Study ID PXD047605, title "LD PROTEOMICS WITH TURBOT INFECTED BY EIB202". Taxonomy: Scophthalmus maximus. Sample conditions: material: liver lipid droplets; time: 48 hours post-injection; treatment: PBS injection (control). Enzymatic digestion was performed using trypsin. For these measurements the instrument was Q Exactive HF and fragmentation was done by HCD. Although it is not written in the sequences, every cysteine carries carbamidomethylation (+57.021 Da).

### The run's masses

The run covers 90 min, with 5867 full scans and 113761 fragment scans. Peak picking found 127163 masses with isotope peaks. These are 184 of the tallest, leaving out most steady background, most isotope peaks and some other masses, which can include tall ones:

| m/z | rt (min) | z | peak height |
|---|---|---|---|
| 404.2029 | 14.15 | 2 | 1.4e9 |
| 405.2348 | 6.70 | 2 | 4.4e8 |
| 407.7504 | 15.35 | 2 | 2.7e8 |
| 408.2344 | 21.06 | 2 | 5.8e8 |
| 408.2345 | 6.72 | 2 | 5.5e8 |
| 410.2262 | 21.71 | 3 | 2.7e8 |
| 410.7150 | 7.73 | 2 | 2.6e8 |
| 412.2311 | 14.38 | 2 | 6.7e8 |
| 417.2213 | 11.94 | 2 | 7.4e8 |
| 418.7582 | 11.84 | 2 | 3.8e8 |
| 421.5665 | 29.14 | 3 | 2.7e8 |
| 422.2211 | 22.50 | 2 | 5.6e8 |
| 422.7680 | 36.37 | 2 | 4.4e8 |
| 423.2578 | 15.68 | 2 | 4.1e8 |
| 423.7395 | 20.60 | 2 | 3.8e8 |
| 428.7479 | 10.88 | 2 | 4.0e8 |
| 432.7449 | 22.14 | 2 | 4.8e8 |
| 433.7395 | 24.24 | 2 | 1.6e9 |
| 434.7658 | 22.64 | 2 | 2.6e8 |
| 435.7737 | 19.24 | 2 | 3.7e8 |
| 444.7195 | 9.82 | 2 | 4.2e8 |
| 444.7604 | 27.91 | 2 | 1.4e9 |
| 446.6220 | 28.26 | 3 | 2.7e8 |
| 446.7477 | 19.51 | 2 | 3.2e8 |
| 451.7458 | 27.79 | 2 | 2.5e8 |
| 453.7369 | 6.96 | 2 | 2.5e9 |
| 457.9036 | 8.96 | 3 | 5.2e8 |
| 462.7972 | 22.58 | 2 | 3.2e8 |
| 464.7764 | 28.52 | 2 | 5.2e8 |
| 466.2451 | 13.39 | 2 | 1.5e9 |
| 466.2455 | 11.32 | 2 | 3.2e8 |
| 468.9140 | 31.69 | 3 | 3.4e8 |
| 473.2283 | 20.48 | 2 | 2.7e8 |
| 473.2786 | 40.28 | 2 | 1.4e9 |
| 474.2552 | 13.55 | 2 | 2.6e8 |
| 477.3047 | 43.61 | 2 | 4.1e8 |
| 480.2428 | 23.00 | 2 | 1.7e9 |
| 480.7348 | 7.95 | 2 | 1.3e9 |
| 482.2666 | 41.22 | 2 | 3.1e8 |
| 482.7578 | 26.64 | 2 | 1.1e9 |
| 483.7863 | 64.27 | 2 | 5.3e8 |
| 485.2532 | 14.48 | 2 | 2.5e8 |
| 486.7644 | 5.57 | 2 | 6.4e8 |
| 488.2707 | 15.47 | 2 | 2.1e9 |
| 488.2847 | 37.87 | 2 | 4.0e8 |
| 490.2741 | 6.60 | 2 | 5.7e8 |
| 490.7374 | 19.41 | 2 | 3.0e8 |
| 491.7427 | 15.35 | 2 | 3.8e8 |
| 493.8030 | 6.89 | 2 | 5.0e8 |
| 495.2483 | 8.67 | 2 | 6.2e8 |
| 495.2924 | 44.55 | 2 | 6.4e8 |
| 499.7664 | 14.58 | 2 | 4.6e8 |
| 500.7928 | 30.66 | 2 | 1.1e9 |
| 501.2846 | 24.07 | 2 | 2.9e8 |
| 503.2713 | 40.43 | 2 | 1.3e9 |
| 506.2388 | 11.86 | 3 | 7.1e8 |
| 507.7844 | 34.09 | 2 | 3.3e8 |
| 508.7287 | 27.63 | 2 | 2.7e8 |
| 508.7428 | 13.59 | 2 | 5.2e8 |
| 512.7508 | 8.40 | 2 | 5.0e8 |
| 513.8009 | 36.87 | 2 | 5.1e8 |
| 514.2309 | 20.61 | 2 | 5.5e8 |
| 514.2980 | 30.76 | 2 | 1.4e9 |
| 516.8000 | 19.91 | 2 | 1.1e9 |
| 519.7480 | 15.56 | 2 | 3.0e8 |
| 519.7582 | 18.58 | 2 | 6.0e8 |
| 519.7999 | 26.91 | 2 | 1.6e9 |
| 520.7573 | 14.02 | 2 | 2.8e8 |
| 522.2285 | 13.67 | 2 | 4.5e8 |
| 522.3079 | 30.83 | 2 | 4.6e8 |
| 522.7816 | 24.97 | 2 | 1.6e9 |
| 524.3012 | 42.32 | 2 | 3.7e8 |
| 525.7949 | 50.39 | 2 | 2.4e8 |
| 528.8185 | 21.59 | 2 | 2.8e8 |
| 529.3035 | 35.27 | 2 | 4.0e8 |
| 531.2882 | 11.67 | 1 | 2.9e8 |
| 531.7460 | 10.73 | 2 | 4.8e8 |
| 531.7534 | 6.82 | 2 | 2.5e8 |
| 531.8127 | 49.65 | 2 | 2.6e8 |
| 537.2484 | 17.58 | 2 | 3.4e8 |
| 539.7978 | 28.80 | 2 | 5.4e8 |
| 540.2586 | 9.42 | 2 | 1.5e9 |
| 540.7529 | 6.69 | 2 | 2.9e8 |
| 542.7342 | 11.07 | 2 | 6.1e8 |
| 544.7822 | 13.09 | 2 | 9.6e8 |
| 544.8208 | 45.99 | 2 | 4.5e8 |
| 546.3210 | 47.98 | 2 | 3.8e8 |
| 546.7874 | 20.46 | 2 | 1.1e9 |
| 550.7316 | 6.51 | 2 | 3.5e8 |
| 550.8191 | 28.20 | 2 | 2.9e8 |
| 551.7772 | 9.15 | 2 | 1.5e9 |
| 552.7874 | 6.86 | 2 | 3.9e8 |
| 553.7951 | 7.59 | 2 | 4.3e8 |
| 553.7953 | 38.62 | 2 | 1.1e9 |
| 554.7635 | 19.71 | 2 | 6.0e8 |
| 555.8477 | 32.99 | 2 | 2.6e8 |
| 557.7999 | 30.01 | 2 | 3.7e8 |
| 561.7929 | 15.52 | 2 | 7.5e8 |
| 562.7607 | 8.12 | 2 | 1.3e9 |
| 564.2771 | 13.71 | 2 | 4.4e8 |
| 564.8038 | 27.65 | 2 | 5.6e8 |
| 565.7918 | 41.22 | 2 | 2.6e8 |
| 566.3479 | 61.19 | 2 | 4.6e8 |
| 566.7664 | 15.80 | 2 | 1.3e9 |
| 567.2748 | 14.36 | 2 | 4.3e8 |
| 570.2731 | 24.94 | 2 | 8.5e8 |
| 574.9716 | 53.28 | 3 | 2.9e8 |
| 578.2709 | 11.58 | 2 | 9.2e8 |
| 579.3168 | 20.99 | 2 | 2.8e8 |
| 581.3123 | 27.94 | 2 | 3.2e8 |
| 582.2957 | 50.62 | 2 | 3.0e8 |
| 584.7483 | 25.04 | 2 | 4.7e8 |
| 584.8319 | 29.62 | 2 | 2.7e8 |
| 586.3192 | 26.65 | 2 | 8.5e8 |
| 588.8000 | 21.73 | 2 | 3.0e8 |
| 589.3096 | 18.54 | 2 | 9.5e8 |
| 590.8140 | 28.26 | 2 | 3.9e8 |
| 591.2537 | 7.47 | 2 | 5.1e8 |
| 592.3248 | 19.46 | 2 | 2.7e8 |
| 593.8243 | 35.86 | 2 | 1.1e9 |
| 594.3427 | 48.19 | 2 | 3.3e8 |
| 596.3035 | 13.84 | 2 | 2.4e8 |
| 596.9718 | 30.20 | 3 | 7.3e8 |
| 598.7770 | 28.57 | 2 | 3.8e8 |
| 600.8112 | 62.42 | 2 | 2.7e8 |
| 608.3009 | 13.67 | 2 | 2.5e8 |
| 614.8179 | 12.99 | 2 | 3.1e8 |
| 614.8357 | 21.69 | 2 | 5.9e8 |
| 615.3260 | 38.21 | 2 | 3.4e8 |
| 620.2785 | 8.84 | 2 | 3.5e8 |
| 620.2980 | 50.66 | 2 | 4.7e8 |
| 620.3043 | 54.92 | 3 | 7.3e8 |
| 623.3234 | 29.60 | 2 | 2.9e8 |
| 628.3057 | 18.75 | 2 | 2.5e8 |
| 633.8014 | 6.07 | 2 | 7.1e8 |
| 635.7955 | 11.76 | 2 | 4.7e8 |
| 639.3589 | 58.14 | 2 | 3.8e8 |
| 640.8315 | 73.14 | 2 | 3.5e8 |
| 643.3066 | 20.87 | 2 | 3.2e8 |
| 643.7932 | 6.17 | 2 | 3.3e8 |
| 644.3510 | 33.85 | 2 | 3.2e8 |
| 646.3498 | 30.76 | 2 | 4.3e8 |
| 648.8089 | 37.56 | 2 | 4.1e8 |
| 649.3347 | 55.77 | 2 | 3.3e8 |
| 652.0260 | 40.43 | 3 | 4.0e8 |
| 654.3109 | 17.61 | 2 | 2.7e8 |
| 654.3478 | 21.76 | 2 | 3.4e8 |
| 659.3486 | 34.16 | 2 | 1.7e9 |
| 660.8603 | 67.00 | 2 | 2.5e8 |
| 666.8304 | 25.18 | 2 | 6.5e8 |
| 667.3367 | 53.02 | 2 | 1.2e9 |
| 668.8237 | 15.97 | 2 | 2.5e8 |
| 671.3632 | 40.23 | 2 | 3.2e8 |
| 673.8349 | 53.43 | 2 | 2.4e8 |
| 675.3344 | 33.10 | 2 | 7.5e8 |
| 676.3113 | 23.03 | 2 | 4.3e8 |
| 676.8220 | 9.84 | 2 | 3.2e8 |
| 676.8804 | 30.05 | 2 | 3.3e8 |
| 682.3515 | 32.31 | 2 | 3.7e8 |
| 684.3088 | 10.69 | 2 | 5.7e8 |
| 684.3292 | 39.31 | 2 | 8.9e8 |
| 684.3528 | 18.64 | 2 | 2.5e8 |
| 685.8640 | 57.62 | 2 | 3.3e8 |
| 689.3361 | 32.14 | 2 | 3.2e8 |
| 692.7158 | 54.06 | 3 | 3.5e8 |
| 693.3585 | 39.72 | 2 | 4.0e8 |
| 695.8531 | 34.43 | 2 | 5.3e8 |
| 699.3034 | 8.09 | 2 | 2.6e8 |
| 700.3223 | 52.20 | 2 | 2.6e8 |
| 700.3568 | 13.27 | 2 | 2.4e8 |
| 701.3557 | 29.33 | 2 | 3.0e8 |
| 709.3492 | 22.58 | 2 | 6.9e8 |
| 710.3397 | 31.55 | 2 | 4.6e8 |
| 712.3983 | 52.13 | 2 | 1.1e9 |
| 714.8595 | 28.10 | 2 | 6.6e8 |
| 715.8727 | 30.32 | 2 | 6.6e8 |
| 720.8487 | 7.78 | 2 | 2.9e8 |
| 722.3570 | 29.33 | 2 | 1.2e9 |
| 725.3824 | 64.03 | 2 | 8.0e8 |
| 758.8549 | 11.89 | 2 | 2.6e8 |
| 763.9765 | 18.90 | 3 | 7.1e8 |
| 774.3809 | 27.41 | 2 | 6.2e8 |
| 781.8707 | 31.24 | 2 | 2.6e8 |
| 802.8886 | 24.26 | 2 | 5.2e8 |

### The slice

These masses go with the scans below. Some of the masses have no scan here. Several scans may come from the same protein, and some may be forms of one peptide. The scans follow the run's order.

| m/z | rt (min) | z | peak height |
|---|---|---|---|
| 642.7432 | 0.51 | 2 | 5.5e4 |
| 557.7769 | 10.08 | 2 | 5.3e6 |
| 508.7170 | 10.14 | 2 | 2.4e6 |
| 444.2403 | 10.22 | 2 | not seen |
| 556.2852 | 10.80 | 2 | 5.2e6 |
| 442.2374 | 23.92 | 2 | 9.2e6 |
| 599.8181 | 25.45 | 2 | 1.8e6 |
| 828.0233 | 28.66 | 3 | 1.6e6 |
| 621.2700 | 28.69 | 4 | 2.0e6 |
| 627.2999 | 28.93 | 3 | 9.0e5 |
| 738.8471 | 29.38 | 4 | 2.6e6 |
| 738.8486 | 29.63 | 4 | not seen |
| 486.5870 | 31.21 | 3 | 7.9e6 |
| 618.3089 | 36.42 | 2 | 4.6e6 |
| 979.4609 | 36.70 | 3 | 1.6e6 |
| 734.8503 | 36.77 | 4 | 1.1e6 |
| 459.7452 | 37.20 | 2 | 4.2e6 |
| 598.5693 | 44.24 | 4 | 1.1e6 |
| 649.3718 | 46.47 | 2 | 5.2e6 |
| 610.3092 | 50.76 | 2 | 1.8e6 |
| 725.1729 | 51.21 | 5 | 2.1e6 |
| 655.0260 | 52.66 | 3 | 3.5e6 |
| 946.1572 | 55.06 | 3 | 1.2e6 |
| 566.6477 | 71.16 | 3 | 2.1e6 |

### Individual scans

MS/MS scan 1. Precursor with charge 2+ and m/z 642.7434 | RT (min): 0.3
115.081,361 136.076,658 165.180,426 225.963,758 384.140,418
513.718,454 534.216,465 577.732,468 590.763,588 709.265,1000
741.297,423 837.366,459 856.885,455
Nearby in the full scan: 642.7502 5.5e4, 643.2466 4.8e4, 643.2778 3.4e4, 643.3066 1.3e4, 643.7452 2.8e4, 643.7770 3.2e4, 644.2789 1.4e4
Labelled peaks: 837.366 (y7)
Sequence: CDDGNCIMGSR (confidence 60%) or something unlisted (confidence 40%)

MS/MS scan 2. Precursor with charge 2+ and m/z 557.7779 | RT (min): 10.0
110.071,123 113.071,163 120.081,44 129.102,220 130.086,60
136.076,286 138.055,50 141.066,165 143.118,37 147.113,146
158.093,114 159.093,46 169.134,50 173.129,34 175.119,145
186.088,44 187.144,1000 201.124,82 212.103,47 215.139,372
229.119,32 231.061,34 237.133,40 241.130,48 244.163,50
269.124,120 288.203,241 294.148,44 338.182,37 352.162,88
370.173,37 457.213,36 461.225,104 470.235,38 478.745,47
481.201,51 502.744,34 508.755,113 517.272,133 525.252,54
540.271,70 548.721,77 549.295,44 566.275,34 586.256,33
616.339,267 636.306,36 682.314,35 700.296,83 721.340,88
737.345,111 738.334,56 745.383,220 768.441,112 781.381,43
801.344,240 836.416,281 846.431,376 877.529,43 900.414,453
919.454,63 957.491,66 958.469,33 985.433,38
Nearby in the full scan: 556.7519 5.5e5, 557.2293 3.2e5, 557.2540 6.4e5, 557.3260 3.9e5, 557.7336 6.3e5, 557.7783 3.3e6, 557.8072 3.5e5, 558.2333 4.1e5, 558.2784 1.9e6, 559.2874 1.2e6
Labelled peaks: 147.113 (y1 +K), 294.148 (y2 +M(+15.99)), 457.213 (y3 +Y), 586.256 (y4 +E), 700.296 (y5 +N), 801.344 (y6 +T), 900.414 (y7 +V), 215.139 (b2 +TI), 129.102 (y1-18), 130.086 (y1-17), 737.345 (y6-64), 836.416 (y7-64), 187.144 (a2), 136.076 (immonium Y)
Sequence: TIVTNEYM(+15.99)K (confidence 99%)

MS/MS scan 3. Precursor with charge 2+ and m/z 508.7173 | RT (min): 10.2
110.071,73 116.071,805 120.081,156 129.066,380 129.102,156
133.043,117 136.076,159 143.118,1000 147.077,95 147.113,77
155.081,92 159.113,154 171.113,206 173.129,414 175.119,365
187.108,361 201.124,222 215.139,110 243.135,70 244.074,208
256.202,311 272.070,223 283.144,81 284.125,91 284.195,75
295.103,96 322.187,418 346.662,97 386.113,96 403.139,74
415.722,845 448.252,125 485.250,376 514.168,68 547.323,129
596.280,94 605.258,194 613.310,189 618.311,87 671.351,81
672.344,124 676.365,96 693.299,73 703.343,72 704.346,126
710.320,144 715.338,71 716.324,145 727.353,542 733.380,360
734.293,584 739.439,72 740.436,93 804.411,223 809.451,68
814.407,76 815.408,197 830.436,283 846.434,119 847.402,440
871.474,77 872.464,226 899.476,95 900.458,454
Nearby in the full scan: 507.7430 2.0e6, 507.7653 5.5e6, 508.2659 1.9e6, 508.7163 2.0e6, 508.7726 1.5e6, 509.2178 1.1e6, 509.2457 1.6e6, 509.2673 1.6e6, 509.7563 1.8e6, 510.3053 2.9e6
Labelled peaks: 175.119 (y1 +R), 322.187 (y2 +F), 485.250 (y3 +Y), 613.310 (y4 +Q), 727.353 (y5 +N), 596.280 (y4-17), 710.320 (y5-17), 272.070 (b2-18), 386.113 (b3-18), 514.168 (b4-18), 403.139 (internal-CNQ), 120.081 (immonium F), 133.043 (immonium C(cam)), 136.076 (immonium Y)
Sequence: ECNQYFR (confidence 95%)

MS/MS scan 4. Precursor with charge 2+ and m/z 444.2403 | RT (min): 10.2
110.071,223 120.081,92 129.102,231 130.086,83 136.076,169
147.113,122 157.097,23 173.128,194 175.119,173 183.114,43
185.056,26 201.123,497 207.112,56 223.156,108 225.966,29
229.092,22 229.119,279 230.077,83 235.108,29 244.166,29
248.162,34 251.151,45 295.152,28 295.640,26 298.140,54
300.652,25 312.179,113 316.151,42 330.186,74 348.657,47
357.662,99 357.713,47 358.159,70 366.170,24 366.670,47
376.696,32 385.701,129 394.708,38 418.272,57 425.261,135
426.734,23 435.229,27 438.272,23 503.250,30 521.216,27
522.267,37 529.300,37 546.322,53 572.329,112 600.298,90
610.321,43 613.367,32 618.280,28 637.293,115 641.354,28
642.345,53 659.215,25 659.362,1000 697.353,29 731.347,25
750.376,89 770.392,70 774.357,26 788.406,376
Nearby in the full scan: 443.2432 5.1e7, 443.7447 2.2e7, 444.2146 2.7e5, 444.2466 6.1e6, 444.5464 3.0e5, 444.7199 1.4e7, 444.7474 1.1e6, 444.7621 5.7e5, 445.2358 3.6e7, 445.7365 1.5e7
Labelled peaks: 175.119 (y1 +R), 312.179 (y2 +H), 425.261 (y3 +I), 572.329 (y4 +F), 659.362 (y5 +S), 330.186 (y5^2), 788.406 (y6 +E), 394.708 (y6^2), 229.119 (b2 +VE), 316.151 (b3 +S), 295.152 (y2-17), 641.354 (y5-18), 770.392 (y6-18), 385.701 (y6-18^2), 298.140 (b3-18), 201.123 (a2), 207.112 (internal-SF-28), 223.156 (internal-IH-28), 235.108 (internal-SF), 251.151 (internal-IH), 110.071 (immonium H), 120.081 (immonium F)
Sequence: VESFIHR (confidence 90%)

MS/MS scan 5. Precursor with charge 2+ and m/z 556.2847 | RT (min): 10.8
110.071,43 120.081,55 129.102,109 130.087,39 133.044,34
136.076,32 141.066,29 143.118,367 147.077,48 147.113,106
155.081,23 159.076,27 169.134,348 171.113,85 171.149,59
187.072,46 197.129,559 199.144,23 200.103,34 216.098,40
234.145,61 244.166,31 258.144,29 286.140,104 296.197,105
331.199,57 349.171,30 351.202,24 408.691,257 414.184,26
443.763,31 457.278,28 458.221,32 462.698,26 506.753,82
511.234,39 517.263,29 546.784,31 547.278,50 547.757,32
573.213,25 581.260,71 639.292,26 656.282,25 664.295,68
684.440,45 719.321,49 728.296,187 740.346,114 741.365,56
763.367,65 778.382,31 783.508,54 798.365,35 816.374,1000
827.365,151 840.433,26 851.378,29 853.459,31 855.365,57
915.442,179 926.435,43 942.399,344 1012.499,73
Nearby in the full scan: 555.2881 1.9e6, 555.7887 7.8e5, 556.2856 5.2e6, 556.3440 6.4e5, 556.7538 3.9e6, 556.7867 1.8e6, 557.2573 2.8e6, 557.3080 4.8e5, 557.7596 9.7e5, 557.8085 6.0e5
Labelled peaks: 147.113 (y1 +K), 244.166 (y2 +P), 331.199 (y3 +S), 517.263 (y5 +AD), 719.321 (y7 +SD), 816.374 (y8 +P), 408.691 (y8^2), 915.442 (y9 +V), 458.221 (y9^2), 1012.499 (y10 +P), 506.753 (y10^2), 197.129 (b2 +VP), 296.197 (b3 +V), 129.102 (y1-18), 130.087 (y1-17), 798.365 (y8-18), 763.367 (b8-18), 169.134 (a2), 547.278 (p-18^2), 159.076 (internal-DA-28), 187.072 (internal-DA), 573.213 (internal-PSDADS)
Sequence: VPVPSDADSPK (confidence 99%)

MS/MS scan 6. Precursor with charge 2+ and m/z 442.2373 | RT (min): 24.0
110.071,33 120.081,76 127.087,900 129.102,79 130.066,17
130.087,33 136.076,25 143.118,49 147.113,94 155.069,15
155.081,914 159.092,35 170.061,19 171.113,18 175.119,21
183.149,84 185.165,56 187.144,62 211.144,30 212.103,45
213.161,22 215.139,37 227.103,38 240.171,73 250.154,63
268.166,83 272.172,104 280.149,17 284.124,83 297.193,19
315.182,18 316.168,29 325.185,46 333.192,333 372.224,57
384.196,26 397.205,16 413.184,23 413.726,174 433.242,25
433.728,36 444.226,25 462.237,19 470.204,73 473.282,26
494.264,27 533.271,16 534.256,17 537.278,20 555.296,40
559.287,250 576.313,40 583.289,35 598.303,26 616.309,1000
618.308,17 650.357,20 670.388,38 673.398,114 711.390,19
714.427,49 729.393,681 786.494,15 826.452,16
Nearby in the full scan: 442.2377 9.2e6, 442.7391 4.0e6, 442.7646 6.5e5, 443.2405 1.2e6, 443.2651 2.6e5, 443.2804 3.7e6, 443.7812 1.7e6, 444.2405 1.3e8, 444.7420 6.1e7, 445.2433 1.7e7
Labelled peaks: 147.113 (y1 +K), 333.192 (y2 +W), 462.237 (y3 +E), 559.287 (y4 +P), 280.149 (y4^2), 616.309 (y5 +G), 729.393 (y6 +L), 826.452 (y7 +P), 413.726 (y7^2), 155.081 (b2 +GP), 268.166 (b3 +L), 325.185 (b4 +G), 129.102 (y1-18), 130.087 (y1-17), 315.182 (y2-18), 316.168 (y2-17), 444.226 (y3-18), 598.303 (y5-18), 250.154 (b3-18), 533.271 (b6-18), 127.087 (a2), 240.171 (a3), 297.193 (a4), 433.728 (p-17^2), 143.118 (internal-LG-28), 171.113 (internal-LG), 183.149 (internal-PL-28), 211.144 (internal-PL), 227.103 (internal-PE), 284.124 (internal-GPE), 397.205 (internal-LGPE), 413.184 (internal-PEW), 470.204 (internal-GPEW), 494.264 (internal-PLGPE), 159.092 (immonium W)
Sequence: GPLGPEWK (confidence 99%)

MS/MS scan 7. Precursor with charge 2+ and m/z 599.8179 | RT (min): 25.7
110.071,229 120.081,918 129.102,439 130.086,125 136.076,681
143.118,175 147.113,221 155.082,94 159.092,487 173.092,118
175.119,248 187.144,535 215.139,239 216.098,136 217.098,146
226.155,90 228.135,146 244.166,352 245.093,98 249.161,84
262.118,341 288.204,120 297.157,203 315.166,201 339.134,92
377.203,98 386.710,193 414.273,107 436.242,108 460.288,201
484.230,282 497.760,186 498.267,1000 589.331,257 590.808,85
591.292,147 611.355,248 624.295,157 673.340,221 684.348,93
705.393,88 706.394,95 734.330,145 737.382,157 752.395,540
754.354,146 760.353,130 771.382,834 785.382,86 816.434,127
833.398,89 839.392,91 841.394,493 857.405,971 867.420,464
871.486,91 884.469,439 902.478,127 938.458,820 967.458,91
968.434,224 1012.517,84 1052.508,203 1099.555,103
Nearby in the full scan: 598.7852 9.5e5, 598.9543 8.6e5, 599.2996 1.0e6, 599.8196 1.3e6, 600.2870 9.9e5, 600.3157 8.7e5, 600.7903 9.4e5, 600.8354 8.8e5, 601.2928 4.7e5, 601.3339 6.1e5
Labelled peaks: 175.119 (y1 +R), 498.267 (y4 +PPE), 611.355 (y5 +L), 771.382 (y6 +C), 884.469 (y7 +I), 1012.517 (y8 +Q), 1099.555 (y9 +S), 315.166 (b3 +VSQ), 754.354 (y6-17), 497.760 (y8-18^2), 297.157 (b3-18), 590.808 (p-18^2)
Sequence: VSQICLPPER (confidence 99%)

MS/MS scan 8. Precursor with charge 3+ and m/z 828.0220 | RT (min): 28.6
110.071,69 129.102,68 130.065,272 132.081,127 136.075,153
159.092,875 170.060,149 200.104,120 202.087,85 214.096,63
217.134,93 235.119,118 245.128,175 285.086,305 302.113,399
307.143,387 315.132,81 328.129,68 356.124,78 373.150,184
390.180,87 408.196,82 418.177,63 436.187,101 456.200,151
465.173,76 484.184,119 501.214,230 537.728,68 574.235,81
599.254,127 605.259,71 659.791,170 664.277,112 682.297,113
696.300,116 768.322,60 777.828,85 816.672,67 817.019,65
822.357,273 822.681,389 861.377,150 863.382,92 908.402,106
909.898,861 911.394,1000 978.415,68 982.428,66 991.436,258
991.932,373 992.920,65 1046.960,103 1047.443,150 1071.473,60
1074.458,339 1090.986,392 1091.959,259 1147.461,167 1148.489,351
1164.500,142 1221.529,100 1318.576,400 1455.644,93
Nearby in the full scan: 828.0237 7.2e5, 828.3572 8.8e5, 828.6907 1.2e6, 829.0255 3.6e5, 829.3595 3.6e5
Labelled peaks: 307.143 (y2 +CK), 436.187 (y3 +E), 599.254 (y4 +Y), 911.394 (y7 +PNT), 456.200 (y7^2), 1074.458 (y8 +Y), 537.728 (y8^2), 1221.529 (y9 +F), 1318.576 (y10 +P), 659.791 (y10^2), 1455.644 (y11 +H), 861.377 (y13^2 +HE), 909.898 (y14^2 +P), 991.436 (y15^2 +Y), 1090.986 (y17^2 +AQ), 1148.489 (y18^2 +D), 302.113 (b2 +WD), 373.150 (b3 +A), 501.214 (b4 +Q), 664.277 (b5 +Y), 1164.500 (b9), 129.102 (y1-18), 418.177 (y3-18), 682.297 (y5-18), 982.428 (y15-18^2), 1046.960 (y16-17^2), 484.184 (b4-17), 1147.461 (b9-17), 574.235 (b9-17^2), 696.300 (b11-17^2), 777.828 (b12-17^2), 822.357 (p-17^3), 200.104 (internal-AQ), 217.134 (internal-PF-28), 235.119 (internal-PH), 245.128 (internal-PF), 315.132 (internal-DAQ), 408.196 (internal-PFY), 605.259 (internal-PNTYE), 110.071 (immonium H), 136.075 (immonium Y), 159.092 (immonium W), 991.932 (y15^2+i)
Sequence: WDAQYPHEHPFYPNTYECK (confidence 99%)

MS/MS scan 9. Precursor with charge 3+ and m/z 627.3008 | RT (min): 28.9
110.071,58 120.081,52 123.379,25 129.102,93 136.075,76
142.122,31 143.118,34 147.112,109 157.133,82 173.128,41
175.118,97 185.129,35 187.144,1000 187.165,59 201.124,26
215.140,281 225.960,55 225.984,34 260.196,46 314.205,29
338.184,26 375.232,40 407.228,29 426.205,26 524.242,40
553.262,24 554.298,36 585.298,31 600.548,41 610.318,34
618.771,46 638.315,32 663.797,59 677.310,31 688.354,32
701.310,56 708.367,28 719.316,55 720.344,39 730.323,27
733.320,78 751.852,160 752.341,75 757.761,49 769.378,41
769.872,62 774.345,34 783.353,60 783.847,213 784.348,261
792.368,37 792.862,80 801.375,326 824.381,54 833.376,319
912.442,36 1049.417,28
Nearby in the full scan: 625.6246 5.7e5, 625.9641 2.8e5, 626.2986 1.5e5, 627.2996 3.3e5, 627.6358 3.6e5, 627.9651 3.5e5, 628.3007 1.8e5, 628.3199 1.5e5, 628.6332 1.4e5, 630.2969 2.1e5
Labelled peaks: 147.112 (y1 +K), 260.196 (y2 +I), 407.228 (y3 +M(+15.99)), 554.298 (y4 +F), 784.348 (y6 +DD), 912.442 (y7 +K), 733.320 (y11^2), 783.847 (y12^2 +T), 833.376 (y13^2 +V), 215.140 (b2 +TI), 314.205 (b3 +V), 663.797 (b11^2), 129.102 (y1-18), 801.375 (y13-64^2), 824.381 (y13-18^2), 187.144 (a2), 173.128 (internal-VT-28), 201.124 (internal-VT), 120.081 (immonium F), 136.075 (immonium Y)
Sequence: TIVTNEYM(+15.99)KDDFM(+15.99)IK (confidence 99%)

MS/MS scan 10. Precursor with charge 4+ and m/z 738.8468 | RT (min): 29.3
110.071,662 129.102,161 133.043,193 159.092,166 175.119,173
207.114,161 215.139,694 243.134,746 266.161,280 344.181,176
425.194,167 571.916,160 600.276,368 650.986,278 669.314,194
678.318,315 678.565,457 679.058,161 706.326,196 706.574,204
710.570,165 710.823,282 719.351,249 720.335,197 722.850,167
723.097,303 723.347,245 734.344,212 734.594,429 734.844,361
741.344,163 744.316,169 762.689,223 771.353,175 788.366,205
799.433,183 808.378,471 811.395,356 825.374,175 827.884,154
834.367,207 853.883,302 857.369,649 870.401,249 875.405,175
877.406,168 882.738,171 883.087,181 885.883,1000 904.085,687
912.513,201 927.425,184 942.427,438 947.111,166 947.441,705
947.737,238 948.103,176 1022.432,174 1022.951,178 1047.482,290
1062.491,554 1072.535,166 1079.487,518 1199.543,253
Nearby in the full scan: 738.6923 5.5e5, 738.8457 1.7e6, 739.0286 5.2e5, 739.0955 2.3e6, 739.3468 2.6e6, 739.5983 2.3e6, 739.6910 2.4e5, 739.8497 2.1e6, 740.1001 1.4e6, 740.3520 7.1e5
Labelled peaks: 175.119 (y1 +R), 719.351 (y5), 834.367 (y6 +D), 947.441 (y7 +L), 1062.491 (y8 +D), 1199.543 (y9 +H), 600.276 (y9^2), 771.353 (y12^2 +ENV), 1079.487 (y18^2), 762.689 (y19^3 +K), 808.378 (y20^3 +H), 870.401 (y21^3 +W), 904.085 (y22^3 +T), 678.318 (y22^4), 947.111 (y23^3 +E), 243.134 (b2 +IE), 344.181 (b3 +T), 706.326 (b12^2), 827.884 (b14^2 +EN), 877.406 (b15^2 +V), 669.314 (b17^3 +HD), 788.366 (b20^3 +LDE), 1022.432 (y17-17^2), 1047.482 (y18-64^2), 215.139 (a2), 722.850 (p-64^4), 734.344 (p-18^4), 734.594 (p-17^4), 266.161 (internal-HK), 425.194 (internal-TWH), 110.071 (immonium H), 159.092 (immonium W), 678.565 (y22^4+i), 723.097 (p-64^4+i), 723.347 (p-64^4+2i), 734.844 (p-17^4+i)
Sequence: IETWHKPDM(+15.99)GTVENVHDLDEQTWR (confidence 99%)

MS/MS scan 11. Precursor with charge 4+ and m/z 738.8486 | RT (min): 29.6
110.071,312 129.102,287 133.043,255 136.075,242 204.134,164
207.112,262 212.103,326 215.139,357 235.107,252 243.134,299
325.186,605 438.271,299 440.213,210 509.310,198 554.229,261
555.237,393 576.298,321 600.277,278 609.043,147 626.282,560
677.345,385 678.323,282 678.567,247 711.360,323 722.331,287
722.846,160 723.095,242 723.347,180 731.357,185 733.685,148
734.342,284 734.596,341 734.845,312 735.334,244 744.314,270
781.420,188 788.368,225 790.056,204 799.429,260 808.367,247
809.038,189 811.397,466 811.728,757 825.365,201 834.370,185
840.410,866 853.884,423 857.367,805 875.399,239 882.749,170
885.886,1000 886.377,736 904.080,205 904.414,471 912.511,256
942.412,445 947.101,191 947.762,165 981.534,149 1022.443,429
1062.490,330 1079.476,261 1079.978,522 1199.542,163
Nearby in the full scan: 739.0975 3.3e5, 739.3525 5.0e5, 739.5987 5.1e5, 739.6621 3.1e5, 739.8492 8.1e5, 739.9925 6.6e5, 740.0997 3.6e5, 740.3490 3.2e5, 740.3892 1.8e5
Same precursor as scan 10 and at about the same time. The peaks in common include that scan's y6, y8, y9, y9^2, y18^2, y20^3, y22^3 and y23^3.
Labelled peaks: 834.370 (y6), 1062.490 (y8 +DL), 1199.542 (y9 +H), 600.277 (y9^2), 1079.476 (y18^2), 808.367 (y20^3 +HK), 904.080 (y22^3 +TW), 947.101 (y23^3 +E), 243.134 (b2 +IE), 788.368 (b20^3), 1022.443 (y17-17^2), 215.139 (a2), 722.846 (p-64^4), 734.342 (p-18^4), 734.596 (p-17^4), 110.071 (immonium H), 723.095 (p-64^4+i), 723.347 (p-64^4+2i), 734.845 (p-17^4+i), 904.414 (y22^3+i), 1079.978 (y18^2+i)
Sequence: IETWHKPDM(+15.99)GTVENVHDLDEQTWR (confidence 90%)

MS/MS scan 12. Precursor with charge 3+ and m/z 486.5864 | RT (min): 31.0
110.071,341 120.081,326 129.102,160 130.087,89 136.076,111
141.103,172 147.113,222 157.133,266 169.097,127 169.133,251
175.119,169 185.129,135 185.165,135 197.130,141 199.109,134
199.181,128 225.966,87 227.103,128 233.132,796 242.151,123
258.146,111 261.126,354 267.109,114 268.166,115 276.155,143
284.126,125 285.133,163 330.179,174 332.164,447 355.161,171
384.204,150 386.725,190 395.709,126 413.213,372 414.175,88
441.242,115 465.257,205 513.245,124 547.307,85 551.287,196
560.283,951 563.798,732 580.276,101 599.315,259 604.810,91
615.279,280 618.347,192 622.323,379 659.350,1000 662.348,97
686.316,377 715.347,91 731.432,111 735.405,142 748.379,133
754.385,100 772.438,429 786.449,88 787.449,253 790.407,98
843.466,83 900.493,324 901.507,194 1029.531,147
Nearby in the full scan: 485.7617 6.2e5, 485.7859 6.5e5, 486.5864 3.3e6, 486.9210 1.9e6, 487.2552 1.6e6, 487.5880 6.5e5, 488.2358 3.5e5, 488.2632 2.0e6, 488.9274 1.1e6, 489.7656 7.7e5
Labelled peaks: 147.113 (y1 +K), 276.155 (y2 +E), 413.213 (y3 +H), 560.283 (y4 +F), 659.350 (y5 +V), 330.179 (y5^2), 772.438 (y6 +L), 386.725 (y6^2), 843.466 (y7 +A), 900.493 (y8 +G), 1029.531 (y9 +E), 563.798 (y10^2 +P), 599.315 (y11^2 +A), 261.126 (b2 +M(+15.99)I), 332.164 (b3 +A), 615.279 (b6 +PEG), 686.316 (b7 +A), 129.102 (y1-18), 130.087 (y1-17), 258.146 (y2-18), 197.130 (b2-64), 268.166 (b3-64), 622.323 (b7-64), 735.405 (b8-64), 233.132 (a2), 465.257 (p-64^3), 141.103 (internal-AP-28), 157.133 (internal-IA-28), 169.097 (internal-AP), 185.129 (internal-IA), 199.109 (internal-PE-28), 227.103 (internal-PE), 242.151 (internal-GAL), 267.109 (internal-HE), 284.126 (internal-PEG), 285.133 (internal-FH), 355.161 (internal-APEG), 384.204 (internal-VFH), 414.175 (internal-FHE), 513.245 (internal-VFHE), 110.071 (immonium H), 120.081 (immonium F)
Sequence: M(+15.99)IAPEGALVFHEK (confidence 99%)

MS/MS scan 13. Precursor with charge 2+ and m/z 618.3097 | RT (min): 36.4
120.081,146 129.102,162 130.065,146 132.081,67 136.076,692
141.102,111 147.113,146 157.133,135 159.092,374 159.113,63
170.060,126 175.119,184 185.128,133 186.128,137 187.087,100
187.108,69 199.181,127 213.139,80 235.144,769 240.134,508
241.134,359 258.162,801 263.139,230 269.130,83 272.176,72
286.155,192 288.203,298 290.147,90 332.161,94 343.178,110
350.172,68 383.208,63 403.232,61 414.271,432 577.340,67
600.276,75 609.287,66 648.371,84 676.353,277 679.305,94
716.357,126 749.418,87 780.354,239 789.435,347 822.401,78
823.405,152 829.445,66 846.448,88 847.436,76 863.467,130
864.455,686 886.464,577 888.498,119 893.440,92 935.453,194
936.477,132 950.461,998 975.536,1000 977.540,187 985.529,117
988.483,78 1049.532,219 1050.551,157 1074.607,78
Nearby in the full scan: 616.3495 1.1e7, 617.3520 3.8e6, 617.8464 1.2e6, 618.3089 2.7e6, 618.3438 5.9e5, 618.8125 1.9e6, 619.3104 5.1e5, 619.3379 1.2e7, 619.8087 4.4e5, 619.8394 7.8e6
Labelled peaks: 175.119 (y1 +R), 288.203 (y2 +I), 403.232 (y3 +D), 679.305 (y5 +M(+15.99)E), 780.354 (y6 +T), 893.440 (y7 +L), 950.461 (y8 +G), 1049.532 (y9 +V), 286.155 (b2 +WV), 343.178 (b3 +G), 716.357 (y6-64), 829.445 (y7-64), 886.464 (y8-64), 985.529 (y9-64), 258.162 (a2), 159.092 (immonium W)
Sequence: WVGLTM(+15.99)EDIR (confidence 99%)

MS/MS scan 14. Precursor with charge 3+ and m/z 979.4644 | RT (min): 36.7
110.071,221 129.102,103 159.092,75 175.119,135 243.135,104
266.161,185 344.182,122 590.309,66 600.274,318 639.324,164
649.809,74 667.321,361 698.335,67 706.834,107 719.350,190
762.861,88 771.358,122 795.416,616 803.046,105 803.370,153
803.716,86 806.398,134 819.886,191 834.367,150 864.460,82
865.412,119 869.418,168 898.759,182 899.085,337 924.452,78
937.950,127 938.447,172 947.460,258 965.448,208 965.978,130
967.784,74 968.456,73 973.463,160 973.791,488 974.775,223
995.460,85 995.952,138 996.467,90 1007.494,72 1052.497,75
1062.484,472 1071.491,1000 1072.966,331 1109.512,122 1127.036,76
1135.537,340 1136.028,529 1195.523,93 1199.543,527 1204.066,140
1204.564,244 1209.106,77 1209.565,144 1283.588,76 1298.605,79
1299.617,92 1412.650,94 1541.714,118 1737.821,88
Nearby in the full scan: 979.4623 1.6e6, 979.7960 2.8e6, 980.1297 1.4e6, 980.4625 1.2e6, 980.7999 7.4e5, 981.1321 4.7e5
Against scan 10, this peptide measures about 15.99 Da lighter. The peaks in common include that scan's y1, y5, y6, y7, y8, y9, y9^2 and y12^2. Shifted by that mass, divided by the ion's charge: that scan's b12^2 to 698.335, b14^2 to 819.886, b15^2 to 869.418, y18^2 to 1071.491.
Labelled peaks: 175.119 (y1 +R), 590.309 (y4 +QTW), 719.350 (y5 +E), 834.367 (y6 +D), 947.460 (y7 +L), 1062.484 (y8 +D), 1199.543 (y9 +H), 600.274 (y9^2), 1298.605 (y10 +V), 649.809 (y10^2), 1412.650 (y11 +N), 706.834 (y11^2), 1541.714 (y12 +E), 771.358 (y12^2), 965.448 (y16^2), 1071.491 (y18^2 +PD), 1135.537 (y19^2 +K), 1204.066 (y20^2 +H), 243.135 (b2 +IE), 344.182 (b3 +T), 667.321 (b5 +WH), 795.416 (b6 +K), 1007.494 (b8 +PD), 698.335 (b12^2), 762.861 (b13^2 +E), 819.886 (b14^2 +N), 1737.821 (b15 +V), 869.418 (b15^2), 937.950 (b16^2 +H), 995.460 (b17^2 +D), 1109.512 (b19^2 +LD), 1127.036 (y19-17^2), 1195.523 (y20-17^2), 639.324 (a5), 973.463 (p-18^3), 973.791 (p-17^3), 266.161 (internal-HK), 110.071 (immonium H), 159.092 (immonium W), 938.447 (b16^2+i), 1204.564 (y20^2+i), 1299.617 (y10+i)
Sequence: IETWHKPDMGTVENVHDLDEQTWR (confidence 99%)

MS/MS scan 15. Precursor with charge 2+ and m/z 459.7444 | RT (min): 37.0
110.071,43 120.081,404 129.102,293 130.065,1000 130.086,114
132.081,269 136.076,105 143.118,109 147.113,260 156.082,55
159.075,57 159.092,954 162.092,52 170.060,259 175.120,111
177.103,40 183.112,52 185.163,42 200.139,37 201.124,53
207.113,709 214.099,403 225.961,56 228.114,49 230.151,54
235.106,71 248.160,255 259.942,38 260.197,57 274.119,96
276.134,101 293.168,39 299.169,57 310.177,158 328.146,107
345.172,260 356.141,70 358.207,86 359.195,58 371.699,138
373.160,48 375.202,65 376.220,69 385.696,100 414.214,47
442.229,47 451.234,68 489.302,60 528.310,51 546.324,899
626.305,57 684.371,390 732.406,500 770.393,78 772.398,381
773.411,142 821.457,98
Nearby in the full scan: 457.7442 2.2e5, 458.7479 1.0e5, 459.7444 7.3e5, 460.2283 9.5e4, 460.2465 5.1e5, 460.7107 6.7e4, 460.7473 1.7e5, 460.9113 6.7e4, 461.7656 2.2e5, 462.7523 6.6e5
Labelled peaks: 147.113 (y1 +K), 248.160 (y2 +T), 376.220 (y3 +Q), 489.302 (y4 +L), 546.324 (y5 +G), 732.406 (y6 +W), 129.102 (y1-18), 130.086 (y1-17), 230.151 (y2-18), 358.207 (y3-18), 359.195 (y3-17), 528.310 (y5-18), 345.172 (a2), 451.234 (p-17^2), 299.169 (internal-GLQ), 159.092 (immonium W)
Sequence: WWGLQTK (confidence 99%)

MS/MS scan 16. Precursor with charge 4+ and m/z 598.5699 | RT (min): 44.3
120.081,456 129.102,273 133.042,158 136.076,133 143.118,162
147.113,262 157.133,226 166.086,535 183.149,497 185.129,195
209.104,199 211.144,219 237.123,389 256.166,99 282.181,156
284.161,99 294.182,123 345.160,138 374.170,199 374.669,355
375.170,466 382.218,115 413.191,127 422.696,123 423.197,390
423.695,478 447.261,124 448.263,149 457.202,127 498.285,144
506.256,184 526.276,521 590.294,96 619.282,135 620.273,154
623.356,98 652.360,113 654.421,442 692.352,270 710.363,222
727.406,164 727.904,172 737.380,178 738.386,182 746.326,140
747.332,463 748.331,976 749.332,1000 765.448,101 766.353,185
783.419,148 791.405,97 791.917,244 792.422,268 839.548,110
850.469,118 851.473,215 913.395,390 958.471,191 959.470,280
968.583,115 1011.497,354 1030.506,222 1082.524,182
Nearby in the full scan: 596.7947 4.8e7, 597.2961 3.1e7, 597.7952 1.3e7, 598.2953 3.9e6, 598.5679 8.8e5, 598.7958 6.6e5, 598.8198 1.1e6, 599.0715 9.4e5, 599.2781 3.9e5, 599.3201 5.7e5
Labelled peaks: 147.113 (y1 +K), 654.421 (y6), 839.548 (y8 +GK), 968.583 (y9 +E), 447.261 (y12^3 +EEL), 727.406 (y13^2 +N), 791.917 (y14^2 +E), 209.104 (b2 +AH), 413.191 (b4 +FG), 526.276 (b5 +L), 710.363 (b7 +PS), 129.102 (y1-18), 783.419 (y14-17^2), 692.352 (b7-18), 791.405 (b8-18), 498.285 (a5), 284.161 (internal-PSV), 120.081 (immonium F), 727.904 (y13^2+i), 792.422 (y14^2+i)
Sequence: AHFGLPSVENEELEGKPPITVK (confidence 99%)

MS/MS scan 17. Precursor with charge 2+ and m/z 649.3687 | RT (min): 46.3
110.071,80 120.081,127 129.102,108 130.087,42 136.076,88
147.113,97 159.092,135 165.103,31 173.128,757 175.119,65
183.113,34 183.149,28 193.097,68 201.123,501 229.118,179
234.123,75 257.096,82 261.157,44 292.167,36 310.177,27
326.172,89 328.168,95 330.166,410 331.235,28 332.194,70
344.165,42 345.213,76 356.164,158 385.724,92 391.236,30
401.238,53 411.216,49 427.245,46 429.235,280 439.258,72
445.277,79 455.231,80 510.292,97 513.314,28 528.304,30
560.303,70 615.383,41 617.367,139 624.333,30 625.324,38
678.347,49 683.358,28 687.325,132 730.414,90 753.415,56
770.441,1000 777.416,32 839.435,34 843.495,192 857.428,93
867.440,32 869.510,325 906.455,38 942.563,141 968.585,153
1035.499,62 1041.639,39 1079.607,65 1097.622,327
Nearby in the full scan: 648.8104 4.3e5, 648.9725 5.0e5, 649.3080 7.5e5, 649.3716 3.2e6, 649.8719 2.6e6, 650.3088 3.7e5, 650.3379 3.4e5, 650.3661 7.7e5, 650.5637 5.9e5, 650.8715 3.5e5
Labelled peaks: 147.113 (y1 +K), 261.157 (y2 +N), 332.194 (y3 +A), 445.277 (y4 +I), 560.303 (y5 +D), 770.441 (y7 +PI), 385.724 (y7^2), 869.510 (y8 +V), 968.585 (y9 +V), 1097.622 (y10 +E), 201.123 (b2 +TV), 330.166 (b3 +E), 429.235 (b4 +V), 528.304 (b5 +V), 129.102 (y1-18), 130.087 (y1-17), 753.415 (y7-17), 1079.607 (y10-18), 183.113 (b2-18), 510.292 (b5-18), 173.128 (a2), 401.238 (a4), 229.118 (internal-VE), 326.172 (internal-PID), 439.258 (internal-PIDI), 624.333 (internal-PIDIAN)
Sequence: TVEVVPIDIANK (confidence 90%)

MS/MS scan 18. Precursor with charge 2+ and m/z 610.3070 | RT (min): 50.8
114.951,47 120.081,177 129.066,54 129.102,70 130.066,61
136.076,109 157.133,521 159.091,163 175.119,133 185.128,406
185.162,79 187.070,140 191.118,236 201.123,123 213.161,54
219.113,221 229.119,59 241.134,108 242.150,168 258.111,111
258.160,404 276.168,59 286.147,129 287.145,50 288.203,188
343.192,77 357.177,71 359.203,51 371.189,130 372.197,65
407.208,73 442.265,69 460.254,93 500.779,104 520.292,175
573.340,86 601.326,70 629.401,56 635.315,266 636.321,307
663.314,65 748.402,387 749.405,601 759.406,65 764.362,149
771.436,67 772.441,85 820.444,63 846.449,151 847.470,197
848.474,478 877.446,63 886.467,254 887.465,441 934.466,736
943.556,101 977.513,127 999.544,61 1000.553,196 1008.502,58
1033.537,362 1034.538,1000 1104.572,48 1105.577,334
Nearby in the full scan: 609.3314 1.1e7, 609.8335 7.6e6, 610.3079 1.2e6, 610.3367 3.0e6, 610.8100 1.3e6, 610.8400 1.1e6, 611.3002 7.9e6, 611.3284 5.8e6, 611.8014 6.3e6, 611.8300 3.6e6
Relative to scan 13, the neutral mass is about 16.01 Da lighter. The peaks in common include scan 13's y1 and y2. Moved by the same mass: scan 13's y5 to 663.314, y6 to 764.362, y7 to 877.446, y8 to 934.466, y9 to 1033.537.
Labelled peaks: 175.119 (y1 +R), 288.203 (y2 +I), 663.314 (y5 +MED), 764.362 (y6 +T), 877.446 (y7 +L), 934.466 (y8 +G), 1033.537 (y9 +V), 258.160 (a2), 159.091 (immonium W)
Sequence: WVGLTMEDIR (confidence 90%)
Probably co-isolated: LAGEVLDIMTR, charge 2, m/z 609.33; its peaks: 185.128 (b2), 242.150 (b3), 276.168 (y2), 407.208 (y3), 520.292 (y4), 635.315 (y5), 748.402 (y6), 847.470 (y7), 1104.572 (y10)

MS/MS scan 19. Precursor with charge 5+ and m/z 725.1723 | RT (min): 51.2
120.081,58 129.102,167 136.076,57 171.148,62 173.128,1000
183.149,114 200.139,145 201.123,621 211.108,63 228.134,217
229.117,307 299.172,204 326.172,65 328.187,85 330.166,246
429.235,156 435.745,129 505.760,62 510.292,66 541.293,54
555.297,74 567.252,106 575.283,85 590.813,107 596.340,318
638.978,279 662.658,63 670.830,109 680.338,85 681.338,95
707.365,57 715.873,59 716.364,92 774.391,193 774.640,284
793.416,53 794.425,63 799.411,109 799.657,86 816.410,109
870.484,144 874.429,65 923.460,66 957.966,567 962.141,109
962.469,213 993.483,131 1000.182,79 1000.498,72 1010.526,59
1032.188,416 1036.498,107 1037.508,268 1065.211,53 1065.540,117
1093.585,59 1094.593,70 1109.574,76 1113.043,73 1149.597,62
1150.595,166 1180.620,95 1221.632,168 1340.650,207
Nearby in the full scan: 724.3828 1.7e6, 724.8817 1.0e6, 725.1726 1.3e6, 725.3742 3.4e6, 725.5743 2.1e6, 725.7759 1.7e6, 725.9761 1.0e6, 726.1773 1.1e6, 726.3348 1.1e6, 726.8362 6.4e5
Compared with scan 17, the neutral mass is about 2324.10 Da heavier. Recurring here: that scan's b2, b3 and b4.
Labelled peaks: 870.484 (y8), 435.745 (y8^2), 1340.650 (y12), 670.830 (y12^2), 816.410 (y14^2 +YK), 957.966 (y17^2 +PAD), 638.978 (y17^3), 993.483 (y18^2 +A), 662.658 (y18^3), 962.141 (y26^3), 1032.188 (y28^3 +PI), 1065.211 (y29^3 +V), 201.123 (b2 +TV), 330.166 (b3 +E), 429.235 (b4 +V), 129.102 (y1-18), 200.139 (y2-18), 510.292 (b5-18), 173.128 (a2), 211.108 (internal-VE-18), 229.117 (internal-VE), 299.172 (internal-IAN), 326.172 (internal-PID), 328.187 (internal-VEV), 575.283 (internal-PADYK), 120.081 (immonium F), 136.076 (immonium Y), 962.469 (y26^3+i), 1065.540 (y29^3+i)
Sequence: TVEVVPIDIANKEEVAPADYKPEEDPALFHSAK (confidence 90%)

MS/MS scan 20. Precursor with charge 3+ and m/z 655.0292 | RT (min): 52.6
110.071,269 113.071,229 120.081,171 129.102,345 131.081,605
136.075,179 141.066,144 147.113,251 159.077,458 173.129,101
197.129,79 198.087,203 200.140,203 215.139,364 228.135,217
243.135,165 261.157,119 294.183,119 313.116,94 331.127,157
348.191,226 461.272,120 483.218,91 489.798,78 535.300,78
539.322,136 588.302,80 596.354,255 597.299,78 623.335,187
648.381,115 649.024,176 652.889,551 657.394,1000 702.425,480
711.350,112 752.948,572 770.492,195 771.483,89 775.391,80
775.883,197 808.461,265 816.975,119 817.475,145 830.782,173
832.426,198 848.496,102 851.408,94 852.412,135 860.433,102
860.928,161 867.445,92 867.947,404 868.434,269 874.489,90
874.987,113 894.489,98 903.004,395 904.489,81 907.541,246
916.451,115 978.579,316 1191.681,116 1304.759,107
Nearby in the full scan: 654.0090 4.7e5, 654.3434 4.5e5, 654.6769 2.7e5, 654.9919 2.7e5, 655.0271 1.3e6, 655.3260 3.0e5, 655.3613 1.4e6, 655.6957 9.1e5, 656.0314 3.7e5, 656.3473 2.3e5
Labelled peaks: 147.113 (y1 +K), 261.157 (y2 +N), 131.081 (y2^2), 348.191 (y3 +S), 461.272 (y4 +L), 657.394 (y6 +PV), 770.492 (y7 +I), 907.541 (y8 +H), 978.579 (y9 +A), 489.798 (y9^2), 539.322 (y10^2 +V), 1191.681 (y11 +N), 596.354 (y11^2), 1304.759 (y12 +L), 652.889 (y12^2), 702.425 (y13^2 +V), 752.948 (y14^2 +T), 816.975 (y15^2 +Q), 874.489 (y16^2 +D), 903.004 (y17^2 +G), 159.077 (b2 +GT), 331.127 (b4 +GD), 597.299 (b12^2), 129.102 (y1-18), 808.461 (y15-17^2), 894.489 (y17-17^2), 141.066 (b2-18), 198.087 (b3-18), 313.116 (b4-18), 588.302 (b12-18^2), 649.024 (p-18^3), 197.129 (internal-PV), 200.140 (internal-LN-28), 228.135 (internal-LN), 110.071 (immonium H), 817.475 (y15^2+i), 874.987 (y16^2+i)
Sequence: GTGDQTVLNVAHIPVLSNK (confidence 90%)

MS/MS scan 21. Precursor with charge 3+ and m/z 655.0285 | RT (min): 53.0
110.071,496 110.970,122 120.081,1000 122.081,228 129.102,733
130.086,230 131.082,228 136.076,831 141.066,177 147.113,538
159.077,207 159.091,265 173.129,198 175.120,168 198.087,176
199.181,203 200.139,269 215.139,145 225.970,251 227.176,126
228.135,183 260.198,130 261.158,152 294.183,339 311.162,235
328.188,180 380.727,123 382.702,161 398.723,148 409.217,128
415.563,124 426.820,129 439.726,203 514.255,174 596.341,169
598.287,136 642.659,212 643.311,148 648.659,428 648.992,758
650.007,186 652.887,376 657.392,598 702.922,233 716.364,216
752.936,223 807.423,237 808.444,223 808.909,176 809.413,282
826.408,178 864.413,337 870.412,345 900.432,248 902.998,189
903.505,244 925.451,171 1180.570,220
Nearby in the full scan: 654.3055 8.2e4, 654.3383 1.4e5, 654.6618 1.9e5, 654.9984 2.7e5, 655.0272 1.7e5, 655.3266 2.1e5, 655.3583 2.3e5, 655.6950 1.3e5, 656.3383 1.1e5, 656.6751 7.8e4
Same precursor as scan 20 and at about the same time. Shared peaks include that scan's b2, y1, y2, y2^2, y6, y11^2, y12^2 and y17^2.
Labelled peaks: 147.113 (y1 +K), 261.158 (y2 +N), 131.082 (y2^2), 657.392 (y6), 596.341 (y11^2), 652.887 (y12^2 +L), 902.998 (y17^2), 159.077 (b2 +GT), 808.444 (b16^2), 129.102 (y1-18), 130.086 (y1-17), 141.066 (b2-18), 198.087 (b3-18), 110.071 (immonium H), 903.505 (y17^2+i)
Sequence: GTGDQTVLNVAHIPVLSNK (confidence 90%)

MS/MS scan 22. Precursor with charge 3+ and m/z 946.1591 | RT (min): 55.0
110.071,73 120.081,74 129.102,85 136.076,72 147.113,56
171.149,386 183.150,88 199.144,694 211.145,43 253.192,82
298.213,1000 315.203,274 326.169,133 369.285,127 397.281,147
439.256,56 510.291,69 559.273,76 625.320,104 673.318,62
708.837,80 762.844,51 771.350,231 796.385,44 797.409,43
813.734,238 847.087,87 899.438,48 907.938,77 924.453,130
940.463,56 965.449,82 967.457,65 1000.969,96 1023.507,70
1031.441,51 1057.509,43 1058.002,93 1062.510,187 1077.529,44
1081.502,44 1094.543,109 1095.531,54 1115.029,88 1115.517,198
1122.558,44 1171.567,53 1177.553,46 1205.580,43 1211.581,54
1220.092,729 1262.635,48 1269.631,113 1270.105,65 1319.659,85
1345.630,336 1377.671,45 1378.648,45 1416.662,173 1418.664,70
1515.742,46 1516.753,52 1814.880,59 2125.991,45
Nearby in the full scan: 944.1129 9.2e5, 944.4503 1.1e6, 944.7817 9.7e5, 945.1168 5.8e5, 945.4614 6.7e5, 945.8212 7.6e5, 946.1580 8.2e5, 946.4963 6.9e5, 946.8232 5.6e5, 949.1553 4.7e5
Labelled peaks: 147.113 (y1 +K), 315.203 (y3 +PA), 559.273 (y5 +ED), 771.350 (y7 +PD), 899.438 (y8 +K), 1062.510 (y9 +Y), 1177.553 (y10 +D), 1345.630 (y12 +PA), 673.318 (y12^2), 1416.662 (y13 +A), 708.837 (y13^2), 1515.742 (y14 +V), 1814.880 (y17 +GNQ), 907.938 (y17^2), 965.449 (y18^2 +D), 1000.969 (y19^2 +A), 1057.509 (y20^2 +I), 1115.029 (y21^2 +D), 1171.567 (y22^2 +I), 1220.092 (y23^2 +P), 1269.631 (y24^2 +V), 199.144 (b2 +VV), 298.213 (b3 +V), 397.281 (b4 +V), 129.102 (y1-18), 1211.581 (y23-17^2), 171.149 (a2), 369.285 (a4), 183.150 (internal-PI-28), 211.145 (internal-PI), 326.169 (internal-PID), 439.256 (internal-PIDI), 510.291 (internal-PIDIA), 625.320 (internal-PIDIAD), 136.076 (immonium Y), 1058.002 (y20^2+i), 1516.753 (y14+i)
Sequence: VVVVPIDIADGNQVAPADYKPDEDPAK at M+1 (confidence 99%)

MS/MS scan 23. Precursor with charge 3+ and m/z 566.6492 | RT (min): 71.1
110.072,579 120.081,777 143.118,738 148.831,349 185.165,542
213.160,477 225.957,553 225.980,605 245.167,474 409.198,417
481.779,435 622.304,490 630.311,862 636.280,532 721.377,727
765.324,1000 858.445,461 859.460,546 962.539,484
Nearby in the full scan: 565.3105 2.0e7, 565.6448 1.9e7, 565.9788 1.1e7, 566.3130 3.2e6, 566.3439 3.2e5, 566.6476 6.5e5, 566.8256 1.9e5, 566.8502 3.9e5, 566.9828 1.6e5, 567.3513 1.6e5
Labelled peaks: 636.280 (y5), 765.324 (y6 +E), 630.311 (y11^2), 213.160 (b2 +VL), 185.165 (a2)
Sequence: VLLLPGLNLEECATR (confidence 85%) or something unlisted (confidence 15%)

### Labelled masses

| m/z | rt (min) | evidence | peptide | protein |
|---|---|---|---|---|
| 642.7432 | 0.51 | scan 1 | CDDGNCIMGSR (uncertain) | a variant or close relative of Transcription activator BRG1-like (A0A6A4SQQ7), if the peptide is right |
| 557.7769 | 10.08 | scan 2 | TIVTNEYM(+15.99)K | Phosphatidylinositol transfer protein beta isoform (A0A2U9AWL2) |
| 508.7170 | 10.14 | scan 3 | ECNQYFR | mst1 |
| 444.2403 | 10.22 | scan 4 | VESFIHR | Phosphatidylinositol transfer protein beta isoform (A0A2U9AWL2) |
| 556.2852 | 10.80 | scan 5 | VPVPSDADSPK | Transcription activator BRG1-like (A0A6A4SQQ7) |
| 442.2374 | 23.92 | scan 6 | GPLGPEWK | Phosphatidylinositol transfer protein beta isoform (A0A2U9AWL2) |
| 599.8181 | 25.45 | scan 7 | VSQICLPPER | mst1 |
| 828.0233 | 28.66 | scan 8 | WDAQYPHEHPFYPNTYECK | mst1 |
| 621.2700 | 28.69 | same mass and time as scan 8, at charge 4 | WDAQYPHEHPFYPNTYECK | mst1 |
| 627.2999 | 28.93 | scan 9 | TIVTNEYM(+15.99)KDDFM(+15.99)IK | Phosphatidylinositol transfer protein beta isoform (A0A2U9AWL2) |
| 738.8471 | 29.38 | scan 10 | IETWHKPDM(+15.99)GTVENVHDLDEQTWR | Phosphatidylinositol transfer protein beta isoform (A0A2U9AWL2) |
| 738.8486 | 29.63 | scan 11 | IETWHKPDM(+15.99)GTVENVHDLDEQTWR | Phosphatidylinositol transfer protein beta isoform (A0A2U9AWL2) |
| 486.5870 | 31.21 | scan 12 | M(+15.99)IAPEGALVFHEK | Phosphatidylinositol transfer protein beta isoform (A0A2U9AWL2) |
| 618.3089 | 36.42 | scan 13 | WVGLTM(+15.99)EDIR | Phosphatidylinositol transfer protein beta isoform (A0A2U9AWL2) |
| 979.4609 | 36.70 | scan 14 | IETWHKPDMGTVENVHDLDEQTWR | Phosphatidylinositol transfer protein beta isoform (A0A2U9AWL2) |
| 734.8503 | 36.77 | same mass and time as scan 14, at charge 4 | IETWHKPDMGTVENVHDLDEQTWR | Phosphatidylinositol transfer protein beta isoform (A0A2U9AWL2) |
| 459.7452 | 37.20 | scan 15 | WWGLQTK | Phosphatidylinositol transfer protein beta isoform (A0A2U9AWL2) |
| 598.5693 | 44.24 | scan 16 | AHFGLPSVENEELEGKPPITVK | Transcription activator BRG1-like (A0A6A4SQQ7) |
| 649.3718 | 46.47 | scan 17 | TVEVVPIDIANK | Phosphatidylinositol transfer protein beta isoform (A0A2U9AWL2) |
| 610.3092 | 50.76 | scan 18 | WVGLTMEDIR | Phosphatidylinositol transfer protein beta isoform (A0A2U9AWL2) |
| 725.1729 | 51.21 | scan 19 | TVEVVPIDIANKEEVAPADYKPEEDPALFHSAK | Phosphatidylinositol transfer protein beta isoform (A0A2U9AWL2) |
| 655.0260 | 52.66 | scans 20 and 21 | GTGDQTVLNVAHIPVLSNK | mst1 |
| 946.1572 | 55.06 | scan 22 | VVVVPIDIADGNQVAPADYKPDEDPAK at M+1 | a variant or close relative of Phosphatidylinositol transfer protein beta isoform (A0A2U9AWL2) |
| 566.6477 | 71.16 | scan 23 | VLLLPGLNLEECATR | mst1 |

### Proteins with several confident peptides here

- Scans 2, 4, 6, 9, 10, 11, 12, 13, 14, 15, 17, 18, 19 and 22: 11 peptides of Phosphatidylinositol transfer protein beta isoform (SMAX5B_013553, A0A2U9AWL2) or of its close relatives.
- Scans 3, 7, 8, 20, 21 and 23: 5 peptides of Macrophage stimulating 1 (mst1, A0A8D3D268). These scans cover residues 119-133, 384-402, 658-667 and 686-711 of its 785 residues.
- Scans 5 and 16: 2 peptides of Transcription activator BRG1-like (F2P81_010390, A0A6A4SQQ7). These scans cover residues 2700-2710 and 2744-2765 of its 2810 residues. Scan 1 may belong here too.